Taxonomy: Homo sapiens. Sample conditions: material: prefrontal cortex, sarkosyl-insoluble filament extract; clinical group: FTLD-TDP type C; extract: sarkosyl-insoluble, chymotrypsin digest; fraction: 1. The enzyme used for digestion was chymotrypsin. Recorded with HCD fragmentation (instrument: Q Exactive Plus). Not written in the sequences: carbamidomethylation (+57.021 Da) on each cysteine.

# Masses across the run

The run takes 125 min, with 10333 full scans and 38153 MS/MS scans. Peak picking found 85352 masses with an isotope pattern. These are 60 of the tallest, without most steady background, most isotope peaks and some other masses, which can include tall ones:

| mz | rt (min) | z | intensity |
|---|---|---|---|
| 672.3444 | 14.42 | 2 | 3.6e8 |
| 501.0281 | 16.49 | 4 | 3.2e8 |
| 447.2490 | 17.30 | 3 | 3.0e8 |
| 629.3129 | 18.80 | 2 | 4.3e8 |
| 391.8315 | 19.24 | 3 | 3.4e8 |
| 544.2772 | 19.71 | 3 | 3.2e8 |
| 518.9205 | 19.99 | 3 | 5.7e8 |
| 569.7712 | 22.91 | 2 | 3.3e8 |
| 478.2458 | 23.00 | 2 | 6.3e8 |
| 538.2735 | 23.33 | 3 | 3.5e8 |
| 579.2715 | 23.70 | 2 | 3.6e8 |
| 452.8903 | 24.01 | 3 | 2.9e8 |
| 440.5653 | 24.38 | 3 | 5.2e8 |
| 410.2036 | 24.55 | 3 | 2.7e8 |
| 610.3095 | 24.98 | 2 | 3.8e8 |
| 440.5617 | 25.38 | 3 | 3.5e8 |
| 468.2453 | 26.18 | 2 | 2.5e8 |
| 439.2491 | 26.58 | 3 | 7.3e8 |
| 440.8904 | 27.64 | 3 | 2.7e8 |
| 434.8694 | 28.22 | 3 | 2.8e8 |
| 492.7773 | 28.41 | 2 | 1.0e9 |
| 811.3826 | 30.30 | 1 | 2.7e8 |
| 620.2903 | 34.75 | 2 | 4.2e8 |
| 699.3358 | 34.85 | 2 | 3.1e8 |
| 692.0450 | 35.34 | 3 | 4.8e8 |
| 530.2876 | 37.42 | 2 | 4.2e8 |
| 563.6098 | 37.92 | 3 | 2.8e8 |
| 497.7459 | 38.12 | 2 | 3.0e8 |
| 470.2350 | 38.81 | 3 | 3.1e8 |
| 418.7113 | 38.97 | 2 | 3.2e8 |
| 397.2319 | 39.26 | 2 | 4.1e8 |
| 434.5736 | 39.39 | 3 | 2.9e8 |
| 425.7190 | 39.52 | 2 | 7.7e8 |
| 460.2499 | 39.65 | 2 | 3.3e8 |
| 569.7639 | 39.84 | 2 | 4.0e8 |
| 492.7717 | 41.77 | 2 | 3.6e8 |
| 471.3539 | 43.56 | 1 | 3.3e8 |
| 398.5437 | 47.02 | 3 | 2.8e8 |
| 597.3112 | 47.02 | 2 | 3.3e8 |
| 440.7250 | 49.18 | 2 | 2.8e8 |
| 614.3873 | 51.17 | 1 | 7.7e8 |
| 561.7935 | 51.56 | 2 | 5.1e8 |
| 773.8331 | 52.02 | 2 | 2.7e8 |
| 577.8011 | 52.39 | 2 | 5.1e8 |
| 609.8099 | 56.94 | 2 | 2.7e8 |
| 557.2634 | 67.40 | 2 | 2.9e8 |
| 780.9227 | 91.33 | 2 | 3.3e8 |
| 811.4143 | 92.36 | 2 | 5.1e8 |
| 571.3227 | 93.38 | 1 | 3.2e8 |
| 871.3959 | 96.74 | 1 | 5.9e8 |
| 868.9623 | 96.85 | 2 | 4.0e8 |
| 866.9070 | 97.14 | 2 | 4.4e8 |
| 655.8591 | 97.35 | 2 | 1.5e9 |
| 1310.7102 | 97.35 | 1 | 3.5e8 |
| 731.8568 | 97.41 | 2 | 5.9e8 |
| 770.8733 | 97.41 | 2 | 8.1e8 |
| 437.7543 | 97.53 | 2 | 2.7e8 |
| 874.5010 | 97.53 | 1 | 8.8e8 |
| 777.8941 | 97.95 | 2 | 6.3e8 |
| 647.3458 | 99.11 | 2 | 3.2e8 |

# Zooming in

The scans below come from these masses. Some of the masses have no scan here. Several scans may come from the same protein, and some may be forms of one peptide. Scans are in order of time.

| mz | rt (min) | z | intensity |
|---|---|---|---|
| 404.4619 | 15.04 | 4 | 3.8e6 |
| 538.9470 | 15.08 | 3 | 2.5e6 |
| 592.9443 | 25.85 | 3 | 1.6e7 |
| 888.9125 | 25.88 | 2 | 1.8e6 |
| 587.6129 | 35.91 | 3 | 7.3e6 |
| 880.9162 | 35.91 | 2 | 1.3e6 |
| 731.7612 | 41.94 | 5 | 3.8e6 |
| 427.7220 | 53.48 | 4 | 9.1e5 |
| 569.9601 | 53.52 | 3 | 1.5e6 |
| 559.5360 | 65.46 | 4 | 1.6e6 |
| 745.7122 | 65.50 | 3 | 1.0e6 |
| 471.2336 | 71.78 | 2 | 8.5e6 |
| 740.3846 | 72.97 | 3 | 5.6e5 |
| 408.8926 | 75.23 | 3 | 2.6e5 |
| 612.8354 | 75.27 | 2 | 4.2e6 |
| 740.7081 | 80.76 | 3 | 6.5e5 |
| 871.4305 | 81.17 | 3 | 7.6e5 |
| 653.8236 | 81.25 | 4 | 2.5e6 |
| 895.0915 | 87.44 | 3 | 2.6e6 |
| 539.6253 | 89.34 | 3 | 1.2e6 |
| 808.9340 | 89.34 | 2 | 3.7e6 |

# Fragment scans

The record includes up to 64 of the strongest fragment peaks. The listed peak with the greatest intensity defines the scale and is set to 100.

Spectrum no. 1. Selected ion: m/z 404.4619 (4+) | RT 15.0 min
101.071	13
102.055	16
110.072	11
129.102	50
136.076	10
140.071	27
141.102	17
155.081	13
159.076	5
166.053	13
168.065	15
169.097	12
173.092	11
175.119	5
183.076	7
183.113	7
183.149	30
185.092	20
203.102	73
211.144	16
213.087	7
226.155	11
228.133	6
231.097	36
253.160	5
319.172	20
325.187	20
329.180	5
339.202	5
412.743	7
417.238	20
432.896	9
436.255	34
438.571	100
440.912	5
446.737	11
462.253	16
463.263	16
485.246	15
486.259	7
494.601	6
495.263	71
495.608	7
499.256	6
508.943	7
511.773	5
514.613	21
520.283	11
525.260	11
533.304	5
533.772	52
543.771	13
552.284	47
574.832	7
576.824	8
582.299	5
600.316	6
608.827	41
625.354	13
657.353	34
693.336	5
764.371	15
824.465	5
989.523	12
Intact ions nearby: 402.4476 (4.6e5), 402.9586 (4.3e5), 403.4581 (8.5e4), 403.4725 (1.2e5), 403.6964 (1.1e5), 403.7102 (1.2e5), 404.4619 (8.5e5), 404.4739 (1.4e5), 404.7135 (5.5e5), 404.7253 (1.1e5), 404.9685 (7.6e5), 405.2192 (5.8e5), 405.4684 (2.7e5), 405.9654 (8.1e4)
Peak labels: 102.055 is imm. E, 141.102 is internal AP-28, 166.053 is y1, 169.097 is internal AP, 183.149 is internal PL-28, 203.102 is a2, 211.144 is internal PL, 213.087 is b2-18, 226.155 is internal PK, 228.133 is internal LN, 231.097 is b2, 325.187 is internal PLN, 329.180 is y11^4, 438.571 is y11^3, 446.737 is y7^2, 462.253 is y12^3, 463.263 is y8-64^2, 486.259 is y8-18^2, 495.263 is y8^2, 520.283 is y9-64^2, 543.771 is y9-17^2, 552.284 is y9^2, 576.824 is y10-64^2, 600.316 is y10-17^2, 608.827 is y10^2, 625.354 is y11-64^2, 657.353 is y11^2, 693.336 is y5, 764.371 is y6, 989.523 is y8
Peptide: TEAPLNPKANREKM(ox)
Estimated probability: 99%
From: Actin, cytoplasmic 1 (ACTB, P60709) (or a close relative)

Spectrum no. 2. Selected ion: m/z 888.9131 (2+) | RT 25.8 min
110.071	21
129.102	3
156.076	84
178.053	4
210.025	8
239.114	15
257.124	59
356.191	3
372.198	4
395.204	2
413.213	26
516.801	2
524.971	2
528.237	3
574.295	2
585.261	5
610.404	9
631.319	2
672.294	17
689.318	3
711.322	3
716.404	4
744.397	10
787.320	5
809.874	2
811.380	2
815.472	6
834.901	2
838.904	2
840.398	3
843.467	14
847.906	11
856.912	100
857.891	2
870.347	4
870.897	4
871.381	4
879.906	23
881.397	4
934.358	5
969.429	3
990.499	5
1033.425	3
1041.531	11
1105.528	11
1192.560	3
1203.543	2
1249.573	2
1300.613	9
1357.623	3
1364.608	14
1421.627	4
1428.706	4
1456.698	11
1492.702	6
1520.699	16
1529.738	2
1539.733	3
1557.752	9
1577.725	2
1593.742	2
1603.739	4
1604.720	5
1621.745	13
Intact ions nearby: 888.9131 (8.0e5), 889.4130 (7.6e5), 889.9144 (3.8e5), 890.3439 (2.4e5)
Peak labels: 110.071 is imm. H, 156.076 is y1, 239.114 is y2-18, 257.124 is y2, 356.191 is y3, 372.198 is b4, 395.204 is y4-18, 413.213 is y4, 528.237 is y5, 574.295 is b6, 585.261 is y6, 631.319 is b7, 672.294 is y7, 711.322 is b15^2, 716.404 is a8, 744.397 is b8, 787.320 is y8, 809.874 is y16^2, 811.380 is b17^2, 815.472 is a9, 843.467 is b9, 856.912 is precursor-64^2, 879.906 is precursor-18^2, 934.358 is y9, 969.429 is y10-64, 990.499 is b10, 1033.425 is y10, 1041.531 is b11-64, 1105.528 is b11, 1192.560 is b12, 1249.573 is b13, 1300.613 is b14-64, 1357.623 is b15-64, 1364.608 is b14, 1421.627 is b15, 1456.698 is b16-64, 1492.702 is a16, 1520.699 is b16, 1557.752 is b17-64, 1593.742 is a17, 1603.739 is b17-18, 1604.720 is b17-17, 1621.745 is b17
Peptide: ASGRTTGIVM(ox)DSGDGVTH
Estimated probability: 99%
From: Actin, cytoplasmic 1 (ACTB, P60709) (or a close relative)

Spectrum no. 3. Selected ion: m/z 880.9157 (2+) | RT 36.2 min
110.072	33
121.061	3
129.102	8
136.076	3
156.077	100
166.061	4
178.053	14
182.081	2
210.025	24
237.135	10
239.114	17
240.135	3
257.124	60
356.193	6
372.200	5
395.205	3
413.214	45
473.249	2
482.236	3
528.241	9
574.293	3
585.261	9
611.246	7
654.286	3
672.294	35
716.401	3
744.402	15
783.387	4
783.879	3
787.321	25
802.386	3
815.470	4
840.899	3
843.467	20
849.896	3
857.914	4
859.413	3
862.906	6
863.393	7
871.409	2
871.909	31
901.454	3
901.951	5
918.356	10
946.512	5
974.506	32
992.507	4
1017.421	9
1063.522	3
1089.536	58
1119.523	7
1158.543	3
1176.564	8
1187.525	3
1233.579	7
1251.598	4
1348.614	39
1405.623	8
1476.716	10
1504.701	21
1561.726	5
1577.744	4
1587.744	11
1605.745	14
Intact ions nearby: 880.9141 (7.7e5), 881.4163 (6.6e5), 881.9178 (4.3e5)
Relative to scan 2, the neutral mass is about 15.99 Da lighter. The peaks in common include that scan's y1, y2, y3, y4, y5, y6, y7 and y8. Shifted by that mass: scan 2's b10 to 974.506, b11 to 1089.536, b12 to 1176.564, b13 to 1233.579, b14 to 1348.614.
Peak labels: 110.072 is imm. H, 156.077 is y1, 239.114 is y2-18, 257.124 is y2, 356.193 is y3, 372.200 is b4, 395.205 is y4-18, 413.214 is y4, 473.249 is b5, 528.241 is y5, 574.293 is b6, 585.261 is y6, 654.286 is y7-18, 672.294 is y7, 716.401 is a8, 744.402 is b8, 787.321 is y8, 815.470 is a9, 843.467 is b9, 871.909 is precursor-18^2, 918.356 is y9, 946.512 is a10, 974.506 is b10, 1017.421 is y10, 1089.536 is b11, 1176.564 is b12, 1187.525 is y12, 1233.579 is b13, 1348.614 is b14, 1405.623 is b15, 1476.716 is a16, 1504.701 is b16, 1587.744 is b17-18, 1605.745 is b17
Peptide: ASGRTTGIVMDSGDGVTH
Estimated probability: 99%
From: Actin, cytoplasmic 1 (ACTB, P60709) (or a close relative)

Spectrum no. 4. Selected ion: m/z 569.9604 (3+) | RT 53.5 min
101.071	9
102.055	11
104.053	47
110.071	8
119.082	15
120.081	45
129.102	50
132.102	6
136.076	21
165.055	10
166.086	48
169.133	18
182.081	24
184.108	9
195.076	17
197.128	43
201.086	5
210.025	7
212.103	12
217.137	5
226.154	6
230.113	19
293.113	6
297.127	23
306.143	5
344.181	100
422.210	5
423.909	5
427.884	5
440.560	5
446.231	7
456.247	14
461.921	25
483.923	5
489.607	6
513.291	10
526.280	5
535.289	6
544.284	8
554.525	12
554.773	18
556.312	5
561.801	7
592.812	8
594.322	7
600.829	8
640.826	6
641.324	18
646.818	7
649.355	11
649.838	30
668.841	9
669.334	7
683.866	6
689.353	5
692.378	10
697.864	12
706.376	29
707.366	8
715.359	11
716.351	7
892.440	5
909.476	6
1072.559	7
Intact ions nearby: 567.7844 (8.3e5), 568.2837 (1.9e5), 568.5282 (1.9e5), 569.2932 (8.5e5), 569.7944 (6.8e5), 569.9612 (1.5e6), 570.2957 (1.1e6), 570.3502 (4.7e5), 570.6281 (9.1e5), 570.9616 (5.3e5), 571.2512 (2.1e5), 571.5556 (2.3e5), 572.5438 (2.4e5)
Peak labels: 101.071 is imm. Q, 102.055 is imm. E, 104.053 is imm. M, 120.081 is imm. F, 166.086 is y1, 184.108 is a2, 195.076 is b2-17, 212.103 is b2, 297.127 is y2, 526.280 is b9-18^2, 640.826 is b11-18^2, 641.324 is b11-17^2, 649.838 is b11^2, 697.864 is b12-17^2, 706.376 is b12^2
Peptide: NPKANREKMTQIMF
Estimated probability: 90%
From: Actin, cytoplasmic 1 (ACTB, P60709) (or a close relative)

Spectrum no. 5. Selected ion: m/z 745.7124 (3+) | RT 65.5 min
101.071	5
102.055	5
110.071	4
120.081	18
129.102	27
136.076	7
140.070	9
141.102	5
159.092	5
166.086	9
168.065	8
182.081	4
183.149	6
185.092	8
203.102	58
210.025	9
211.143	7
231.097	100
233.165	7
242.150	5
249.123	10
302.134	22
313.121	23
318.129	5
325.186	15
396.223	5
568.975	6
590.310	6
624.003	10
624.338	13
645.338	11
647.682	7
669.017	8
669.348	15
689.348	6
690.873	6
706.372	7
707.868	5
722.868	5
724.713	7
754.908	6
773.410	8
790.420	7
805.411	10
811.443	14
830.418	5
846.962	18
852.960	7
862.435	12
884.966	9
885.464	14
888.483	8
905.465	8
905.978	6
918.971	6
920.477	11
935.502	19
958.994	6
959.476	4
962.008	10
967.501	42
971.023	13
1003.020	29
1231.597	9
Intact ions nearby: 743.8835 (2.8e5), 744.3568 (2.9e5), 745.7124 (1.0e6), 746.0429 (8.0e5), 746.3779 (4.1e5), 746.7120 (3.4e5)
Compared with scan 1, the neutral mass is about 620.30 Da heavier. Recurring here: that scan's b2. Moved by the same mass, divided by the ion's charge: that scan's y8^2 to 805.411 (y13^2 here), y9^2 to 862.435 (y14^2 here), y10^2 to 918.971 (y15^2 here), y11^2 to 967.501 (y16^2 here), y11^3 to 645.338 (y16^3 here).
Peak labels: 101.071 is imm. Q, 102.055 is imm. E, 120.081 is imm. F, 166.086 is y1, 183.149 is internal PL-28, 203.102 is a2, 211.143 is internal PL, 231.097 is b2, 242.150 is internal QI, 249.123 is y2-64, 302.134 is b3, 313.121 is y2, 325.186 is internal PLN, 396.223 is internal APLN, 645.338 is y16^3, 669.017 is y17^3, 669.348 is y17^3 isotope, 773.410 is y13-64^2, 805.411 is y13^2, 862.435 is y14^2, 905.465 is b16^2, 918.971 is y15^2, 935.502 is y16-64^2, 958.994 is y16-17^2, 962.008 is b17^2, 967.501 is y16^2, 971.023 is y17-64^2, 1003.020 is y17^2
Peptide: TEAPLNPKANREKMTQIM(ox)F
Estimated probability: 90%
From: Actin, cytoplasmic 1 (ACTB, P60709) (or a close relative)

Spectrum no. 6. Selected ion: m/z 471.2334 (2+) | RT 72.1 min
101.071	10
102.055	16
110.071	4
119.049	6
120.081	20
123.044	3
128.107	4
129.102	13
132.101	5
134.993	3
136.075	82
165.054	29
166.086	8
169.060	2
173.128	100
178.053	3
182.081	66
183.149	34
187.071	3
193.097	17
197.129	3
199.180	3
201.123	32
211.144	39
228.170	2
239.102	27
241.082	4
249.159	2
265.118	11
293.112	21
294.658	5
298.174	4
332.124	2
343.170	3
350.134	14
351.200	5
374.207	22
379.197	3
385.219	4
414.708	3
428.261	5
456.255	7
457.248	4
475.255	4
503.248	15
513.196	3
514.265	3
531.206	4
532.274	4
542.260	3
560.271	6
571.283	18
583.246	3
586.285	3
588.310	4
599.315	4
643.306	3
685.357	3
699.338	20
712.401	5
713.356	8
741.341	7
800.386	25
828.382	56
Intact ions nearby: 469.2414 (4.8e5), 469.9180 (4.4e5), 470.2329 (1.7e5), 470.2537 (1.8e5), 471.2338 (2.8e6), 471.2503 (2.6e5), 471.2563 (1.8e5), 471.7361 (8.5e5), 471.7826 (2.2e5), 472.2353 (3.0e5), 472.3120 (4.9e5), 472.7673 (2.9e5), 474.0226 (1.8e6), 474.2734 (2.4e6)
Peak labels: 102.055 is imm. E, 136.075 is imm. Y, 169.060 is internal EG-18, 173.128 is a2, 182.081 is y1, 183.149 is internal PI-28, 187.071 is internal EG, 197.129 is internal VP, 201.123 is b2, 211.144 is internal PI, 239.102 is y2, 265.118 is internal YE-28, 293.112 is internal YE, 298.174 is b3, 350.134 is y3-18, 374.207 is internal PIY, 503.248 is internal PIYE, 513.196 is y4-18, 531.206 is y4, 560.271 is internal PIYEG, 685.357 is b6-18, 741.341 is y6
Peptide: TVPIYEGY
Estimated probability: 99%
From: Actin, cytoplasmic 1 (ACTB, P60709) (or a close relative)

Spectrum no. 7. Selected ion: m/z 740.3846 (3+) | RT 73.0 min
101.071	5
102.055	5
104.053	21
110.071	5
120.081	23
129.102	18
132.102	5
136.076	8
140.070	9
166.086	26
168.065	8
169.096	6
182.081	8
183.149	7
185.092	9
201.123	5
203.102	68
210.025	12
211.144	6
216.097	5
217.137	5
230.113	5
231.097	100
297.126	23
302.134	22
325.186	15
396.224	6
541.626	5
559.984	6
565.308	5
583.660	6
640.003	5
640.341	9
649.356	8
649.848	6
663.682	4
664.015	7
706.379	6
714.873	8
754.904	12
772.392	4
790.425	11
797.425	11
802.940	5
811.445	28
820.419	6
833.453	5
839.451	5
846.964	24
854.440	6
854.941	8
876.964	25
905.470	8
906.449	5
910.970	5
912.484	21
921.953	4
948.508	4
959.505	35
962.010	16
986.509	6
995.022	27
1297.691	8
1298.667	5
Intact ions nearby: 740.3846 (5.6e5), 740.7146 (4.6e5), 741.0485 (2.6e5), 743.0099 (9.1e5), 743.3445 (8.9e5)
Compared with scan 5, this peptide measures about 15.98 Da lighter. Shared peaks include that scan's b2, b3, b16^2, b17^2 and y1. Moved by the same mass, divided by the ion's charge: that scan's y14^2 to 854.440, y15^2 to 910.970, y16^2 to 959.505, y16^3 to 640.003, y17^2 to 995.022.
Peak labels: 101.071 is imm. Q, 102.055 is imm. E, 104.053 is imm. M, 120.081 is imm. F, 166.086 is y1, 169.096 is internal AP, 183.149 is internal PL-28, 203.102 is a2, 211.144 is internal PL, 230.113 is internal TQ, 231.097 is b2, 297.126 is y2, 302.134 is b3, 325.186 is internal PLN, 396.224 is internal APLN, 640.003 is y16^3, 640.341 is y16^3 isotope, 663.682 is y17^3, 664.015 is y17^3 isotope, 833.453 is b8-18, 854.440 is y14^2, 854.941 is y14^2 isotope, 905.470 is b16^2, 910.970 is y15^2, 959.505 is y16^2, 962.010 is b17^2, 986.509 is y17-17^2, 995.022 is y17^2
Peptide: TEAPLNPKANREKMTQIMF
Estimated probability: 90%
From: Actin, cytoplasmic 1 (ACTB, P60709) (or a close relative)

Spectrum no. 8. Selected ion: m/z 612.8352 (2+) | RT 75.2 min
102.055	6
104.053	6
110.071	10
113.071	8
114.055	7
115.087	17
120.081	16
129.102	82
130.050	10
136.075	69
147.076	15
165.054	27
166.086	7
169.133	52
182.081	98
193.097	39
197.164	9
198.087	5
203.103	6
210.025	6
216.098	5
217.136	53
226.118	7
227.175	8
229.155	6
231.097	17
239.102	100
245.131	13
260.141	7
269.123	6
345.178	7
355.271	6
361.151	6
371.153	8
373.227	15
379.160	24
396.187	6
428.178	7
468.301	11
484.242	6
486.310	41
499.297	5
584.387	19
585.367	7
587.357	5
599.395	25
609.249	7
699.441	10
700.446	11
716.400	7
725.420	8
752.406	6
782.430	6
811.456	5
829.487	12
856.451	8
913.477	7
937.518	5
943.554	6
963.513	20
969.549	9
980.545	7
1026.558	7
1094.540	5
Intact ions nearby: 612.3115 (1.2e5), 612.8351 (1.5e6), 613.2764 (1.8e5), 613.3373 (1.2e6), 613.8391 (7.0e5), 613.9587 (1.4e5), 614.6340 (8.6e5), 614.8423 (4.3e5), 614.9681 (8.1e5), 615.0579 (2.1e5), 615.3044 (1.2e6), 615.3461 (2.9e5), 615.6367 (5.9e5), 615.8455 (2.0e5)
Peak labels: 102.055 is imm. E, 104.053 is imm. M, 136.075 is imm. Y, 182.081 is y1, 203.103 is internal TE-28, 217.136 is a2, 227.175 is internal IL, 231.097 is internal TE, 239.102 is y2, 245.131 is b2, 260.141 is internal MK, 355.271 is internal KIL, 373.227 is b3, 379.160 is y3-17, 396.187 is y3, 468.301 is b4-18, 486.310 is b4, 599.395 is b5, 609.249 is y5-17, 700.446 is b6, 829.487 is b7, 963.513 is y8-17, 969.549 is b8-17, 980.545 is y8, 1026.558 is b9-17
Peptide: LMKILTER(cit)GY
Estimated probability: 90%
From: Actin, cytoplasmic 1 (ACTB, P60709) (or a close relative)

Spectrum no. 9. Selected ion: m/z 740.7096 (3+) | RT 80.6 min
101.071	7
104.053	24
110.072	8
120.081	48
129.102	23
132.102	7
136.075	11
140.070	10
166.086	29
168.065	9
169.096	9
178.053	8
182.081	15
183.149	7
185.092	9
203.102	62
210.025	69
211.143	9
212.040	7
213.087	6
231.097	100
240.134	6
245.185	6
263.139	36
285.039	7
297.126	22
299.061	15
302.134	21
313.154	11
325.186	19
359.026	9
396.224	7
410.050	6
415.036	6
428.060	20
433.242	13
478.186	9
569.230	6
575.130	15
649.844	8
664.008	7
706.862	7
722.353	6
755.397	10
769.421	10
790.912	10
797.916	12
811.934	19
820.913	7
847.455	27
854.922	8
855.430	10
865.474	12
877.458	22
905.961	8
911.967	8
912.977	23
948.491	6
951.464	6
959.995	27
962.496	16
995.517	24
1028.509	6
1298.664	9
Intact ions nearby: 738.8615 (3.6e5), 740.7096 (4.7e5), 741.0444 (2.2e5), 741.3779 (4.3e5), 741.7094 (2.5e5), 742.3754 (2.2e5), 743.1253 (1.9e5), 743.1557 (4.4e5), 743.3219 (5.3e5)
Relative to scan 7, the neutral mass is about 0.98 Da heavier. Shared peaks include that scan's b2, b3, y1 and y2. Shifted by that mass, divided by the ion's charge: that scan's b16^2 to 905.961, b17^2 to 962.496, y14^2 to 854.922, y16^2 to 959.995, y17^2 to 995.517.
Peak labels: 104.053 is imm. M, 120.081 is imm. F, 166.086 is y1, 169.096 is internal AP, 183.149 is internal PL-28, 203.102 is a2, 211.143 is internal PL, 213.087 is b2-18, 231.097 is b2, 297.126 is y2, 302.134 is b3, 325.186 is internal PLN, 396.224 is internal APLN, 664.008 is y17^3, 790.912 is b14^2, 854.922 is y14^2, 855.430 is y14^2 isotope, 905.961 is b16^2, 959.995 is y16^2, 962.496 is b17^2, 995.517 is y17^2
Peptide: TEAPLNPKANREKMTQ(deam)IMF
Estimated probability: 65%
Runners-up: TEAPLNPKAN(deam)REKMTQIMF (20%); another sequence or form (15%)
From: Actin, cytoplasmic 1 (ACTB, P60709) (or a close relative)

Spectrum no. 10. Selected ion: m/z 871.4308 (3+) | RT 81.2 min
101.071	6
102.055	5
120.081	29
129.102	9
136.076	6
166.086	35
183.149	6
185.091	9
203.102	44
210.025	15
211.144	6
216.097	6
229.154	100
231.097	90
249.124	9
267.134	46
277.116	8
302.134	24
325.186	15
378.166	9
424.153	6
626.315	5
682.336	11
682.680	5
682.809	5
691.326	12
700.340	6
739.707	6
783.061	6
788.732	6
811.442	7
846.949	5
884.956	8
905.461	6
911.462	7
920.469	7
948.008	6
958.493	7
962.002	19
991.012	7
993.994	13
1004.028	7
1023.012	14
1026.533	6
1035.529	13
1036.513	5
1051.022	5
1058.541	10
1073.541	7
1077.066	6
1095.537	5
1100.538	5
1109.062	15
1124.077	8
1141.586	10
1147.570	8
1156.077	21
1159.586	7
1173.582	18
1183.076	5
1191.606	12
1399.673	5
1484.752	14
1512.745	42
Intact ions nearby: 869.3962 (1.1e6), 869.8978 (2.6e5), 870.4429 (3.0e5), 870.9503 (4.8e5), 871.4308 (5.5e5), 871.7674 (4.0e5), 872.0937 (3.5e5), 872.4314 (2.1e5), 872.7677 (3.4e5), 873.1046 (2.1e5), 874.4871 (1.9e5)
Relative to scan 5, the neutral mass is about 377.16 Da heavier. Shared peaks include scan 5's b2, b3, b16^2, b17^2 and y1. Moved by the same mass, divided by the ion's charge: scan 5's y13^2 to 993.994 (y16^2 here), y14^2 to 1051.022 (y17^2 here), y16^2 to 1156.077 (y19^2 here), y17^2 to 1191.606 (y20^2 here).
Peak labels: 101.071 is imm. Q, 102.055 is imm. E, 120.081 is imm. F, 166.086 is y1, 183.149 is internal PL-28, 203.102 is a2, 211.144 is internal PL, 231.097 is b2, 249.124 is y2-18, 267.134 is y2, 277.116 is internal FE, 302.134 is b3, 325.186 is internal PLN, 378.166 is y3-18, 424.153 is internal M(ox)FE, 626.315 is b6, 905.461 is b16^2, 962.002 is b17^2, 993.994 is y16^2, 1026.533 is b18-18^2, 1035.529 is b18^2, 1051.022 is y17^2, 1100.538 is b19-17^2, 1109.062 is b19^2, 1124.077 is y19-64^2, 1147.570 is y19-17^2, 1156.077 is y19^2, 1173.582 is b20^2, 1183.076 is y20-17^2, 1191.606 is y20^2, 1512.745 is y12-64
Peptide: TEAPLNPKANREKMTQIM(ox)FETF
Estimated probability: 85%
Runners-up: another sequence or form (15%)
From: Actin, cytoplasmic 1 (ACTB, P60709) (or a close relative)

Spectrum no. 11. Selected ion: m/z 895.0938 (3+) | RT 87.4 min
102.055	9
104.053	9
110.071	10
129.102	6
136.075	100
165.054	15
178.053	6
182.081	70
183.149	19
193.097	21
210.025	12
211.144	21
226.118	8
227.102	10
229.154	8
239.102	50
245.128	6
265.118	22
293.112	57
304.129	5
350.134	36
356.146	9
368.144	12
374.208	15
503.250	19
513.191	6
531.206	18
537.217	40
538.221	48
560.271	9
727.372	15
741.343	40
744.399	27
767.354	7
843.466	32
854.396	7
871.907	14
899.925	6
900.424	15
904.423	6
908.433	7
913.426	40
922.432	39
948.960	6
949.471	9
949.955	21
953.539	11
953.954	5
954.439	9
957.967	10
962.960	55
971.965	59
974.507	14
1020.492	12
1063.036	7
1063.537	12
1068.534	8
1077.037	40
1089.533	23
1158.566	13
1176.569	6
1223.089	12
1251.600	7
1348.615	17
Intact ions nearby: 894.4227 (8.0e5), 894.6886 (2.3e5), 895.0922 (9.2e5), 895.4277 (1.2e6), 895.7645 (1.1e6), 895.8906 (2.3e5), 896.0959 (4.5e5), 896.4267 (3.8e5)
Relative to scan 3, the neutral mass is about 922.44 Da heavier. Recurring here: scan 3's b8, b9, b10, b11, b12 and b14.
Peak labels: 102.055 is imm. E, 104.053 is imm. M, 110.071 is imm. H, 136.075 is imm. Y, 182.081 is y1, 183.149 is internal PI-28, 211.144 is internal PI, 239.102 is y2, 265.118 is internal YE-28, 293.112 is internal YE, 350.134 is y3-18, 368.144 is y3, 374.208 is internal PIY, 503.250 is internal PIYE, 531.206 is y4, 560.271 is internal PIYEG, 727.372 is b8-17, 741.343 is y6, 744.399 is b8, 843.466 is b9, 871.907 is b18^2, 913.426 is b19-18^2, 922.432 is b19^2, 962.960 is b20-18^2, 971.965 is b20^2, 974.507 is b10, 1020.492 is b21^2, 1077.037 is b22^2, 1089.533 is b11, 1158.566 is b23^2, 1176.569 is b12, 1223.089 is b24^2, 1251.600 is b25^2, 1348.615 is b14
Peptide: ASGRTTGIVMDSGDGVTHTVPIYEGY
Estimated probability: 99%
From: Actin, cytoplasmic 1 (ACTB, P60709) (or a close relative)

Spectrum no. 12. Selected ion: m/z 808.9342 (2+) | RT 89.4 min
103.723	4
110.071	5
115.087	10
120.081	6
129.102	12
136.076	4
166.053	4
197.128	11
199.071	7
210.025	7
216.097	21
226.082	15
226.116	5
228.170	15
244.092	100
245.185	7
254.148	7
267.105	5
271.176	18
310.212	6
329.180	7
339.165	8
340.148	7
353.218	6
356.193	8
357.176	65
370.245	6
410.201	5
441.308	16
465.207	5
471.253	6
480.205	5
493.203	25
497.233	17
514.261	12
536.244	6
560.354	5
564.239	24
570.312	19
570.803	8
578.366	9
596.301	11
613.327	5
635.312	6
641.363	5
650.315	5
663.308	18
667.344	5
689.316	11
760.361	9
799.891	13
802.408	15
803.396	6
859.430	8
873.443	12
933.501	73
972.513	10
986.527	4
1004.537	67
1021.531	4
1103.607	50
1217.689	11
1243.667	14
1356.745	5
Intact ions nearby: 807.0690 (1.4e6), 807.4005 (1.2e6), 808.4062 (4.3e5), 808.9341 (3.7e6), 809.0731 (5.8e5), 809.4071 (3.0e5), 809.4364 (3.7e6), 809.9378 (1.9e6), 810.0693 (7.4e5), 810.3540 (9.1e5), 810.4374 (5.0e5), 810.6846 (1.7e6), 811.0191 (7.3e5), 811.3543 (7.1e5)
Peak labels: 110.071 is imm. H, 197.128 is internal PV, 216.097 is a2, 226.082 is b2-18, 244.092 is b2, 245.185 is y2, 271.176 is internal LR(cit), 310.212 is internal PVL, 329.180 is a3, 339.165 is b3-18, 340.148 is b3-17, 357.176 is b3, 370.245 is internal LR(cit)V, 441.308 is y4, 493.203 is internal PEEH, 497.233 is b4-17, 514.261 is b4, 578.366 is y5, 596.301 is b5-17, 613.327 is b5, 667.344 is b6-17, 933.501 is y8, 986.527 is y9-18, 1004.537 is y9, 1103.607 is y10, 1243.667 is y11-17, 1356.745 is y12-17
Peptide: NELR(cit)VAPEEHPVLL
Estimated probability: 90%
From: Actin, cytoplasmic 1 (ACTB, P60709) (or a close relative)

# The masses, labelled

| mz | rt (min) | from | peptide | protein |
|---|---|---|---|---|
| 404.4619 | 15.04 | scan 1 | TEAPLNPKANREKM(ox) | ACTB (or a close relative) |
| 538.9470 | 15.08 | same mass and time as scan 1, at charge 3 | TEAPLNPKANREKM(ox) | ACTB (or a close relative) |
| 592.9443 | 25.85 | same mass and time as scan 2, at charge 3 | ASGRTTGIVM(ox)DSGDGVTH | ACTB (or a close relative) |
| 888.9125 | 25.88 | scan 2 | ASGRTTGIVM(ox)DSGDGVTH | ACTB (or a close relative) |
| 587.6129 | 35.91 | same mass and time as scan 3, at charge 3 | ASGRTTGIVMDSGDGVTH | ACTB (or a close relative) |
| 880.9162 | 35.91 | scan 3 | ASGRTTGIVMDSGDGVTH | ACTB (or a close relative) |
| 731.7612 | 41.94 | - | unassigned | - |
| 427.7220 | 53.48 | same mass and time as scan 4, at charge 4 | NPKANREKMTQIMF | ACTB (or a close relative) |
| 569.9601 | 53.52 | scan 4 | NPKANREKMTQIMF | ACTB (or a close relative) |
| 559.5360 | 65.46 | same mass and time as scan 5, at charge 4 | TEAPLNPKANREKMTQIM(ox)F | ACTB (or a close relative) |
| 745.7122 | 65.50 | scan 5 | TEAPLNPKANREKMTQIM(ox)F | ACTB (or a close relative) |
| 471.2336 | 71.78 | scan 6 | TVPIYEGY | ACTB (or a close relative) |
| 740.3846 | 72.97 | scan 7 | TEAPLNPKANREKMTQIMF | ACTB (or a close relative) |
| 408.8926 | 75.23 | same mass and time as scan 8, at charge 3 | LMKILTER(cit)GY | ACTB (or a close relative) |
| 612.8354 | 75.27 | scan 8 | LMKILTER(cit)GY | ACTB (or a close relative) |
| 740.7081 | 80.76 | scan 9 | TEAPLNPKANREKMTQ(deam)IMF (site uncertain) | ACTB (or a close relative) |
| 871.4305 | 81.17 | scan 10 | TEAPLNPKANREKMTQIM(ox)FETF | ACTB (or a close relative) |
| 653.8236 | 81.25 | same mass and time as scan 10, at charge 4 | TEAPLNPKANREKMTQIM(ox)FETF | ACTB (or a close relative) |
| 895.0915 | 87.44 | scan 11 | ASGRTTGIVMDSGDGVTHTVPIYEGY | ACTB (or a close relative) |
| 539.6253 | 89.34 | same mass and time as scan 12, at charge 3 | NELR(cit)VAPEEHPVLL | ACTB (or a close relative) |
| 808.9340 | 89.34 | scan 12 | NELR(cit)VAPEEHPVLL | ACTB (or a close relative) |

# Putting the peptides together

- Scans 1, 2, 3, 4, 5, 6, 7, 8, 9, 10, 11 and 12: 9 peptides of Actin, cytoplasmic 1 (ACTB, P60709). These scans cover residues 92-127, 144-169 and 189-198 of its 375 residues. Each could also come from a close relative.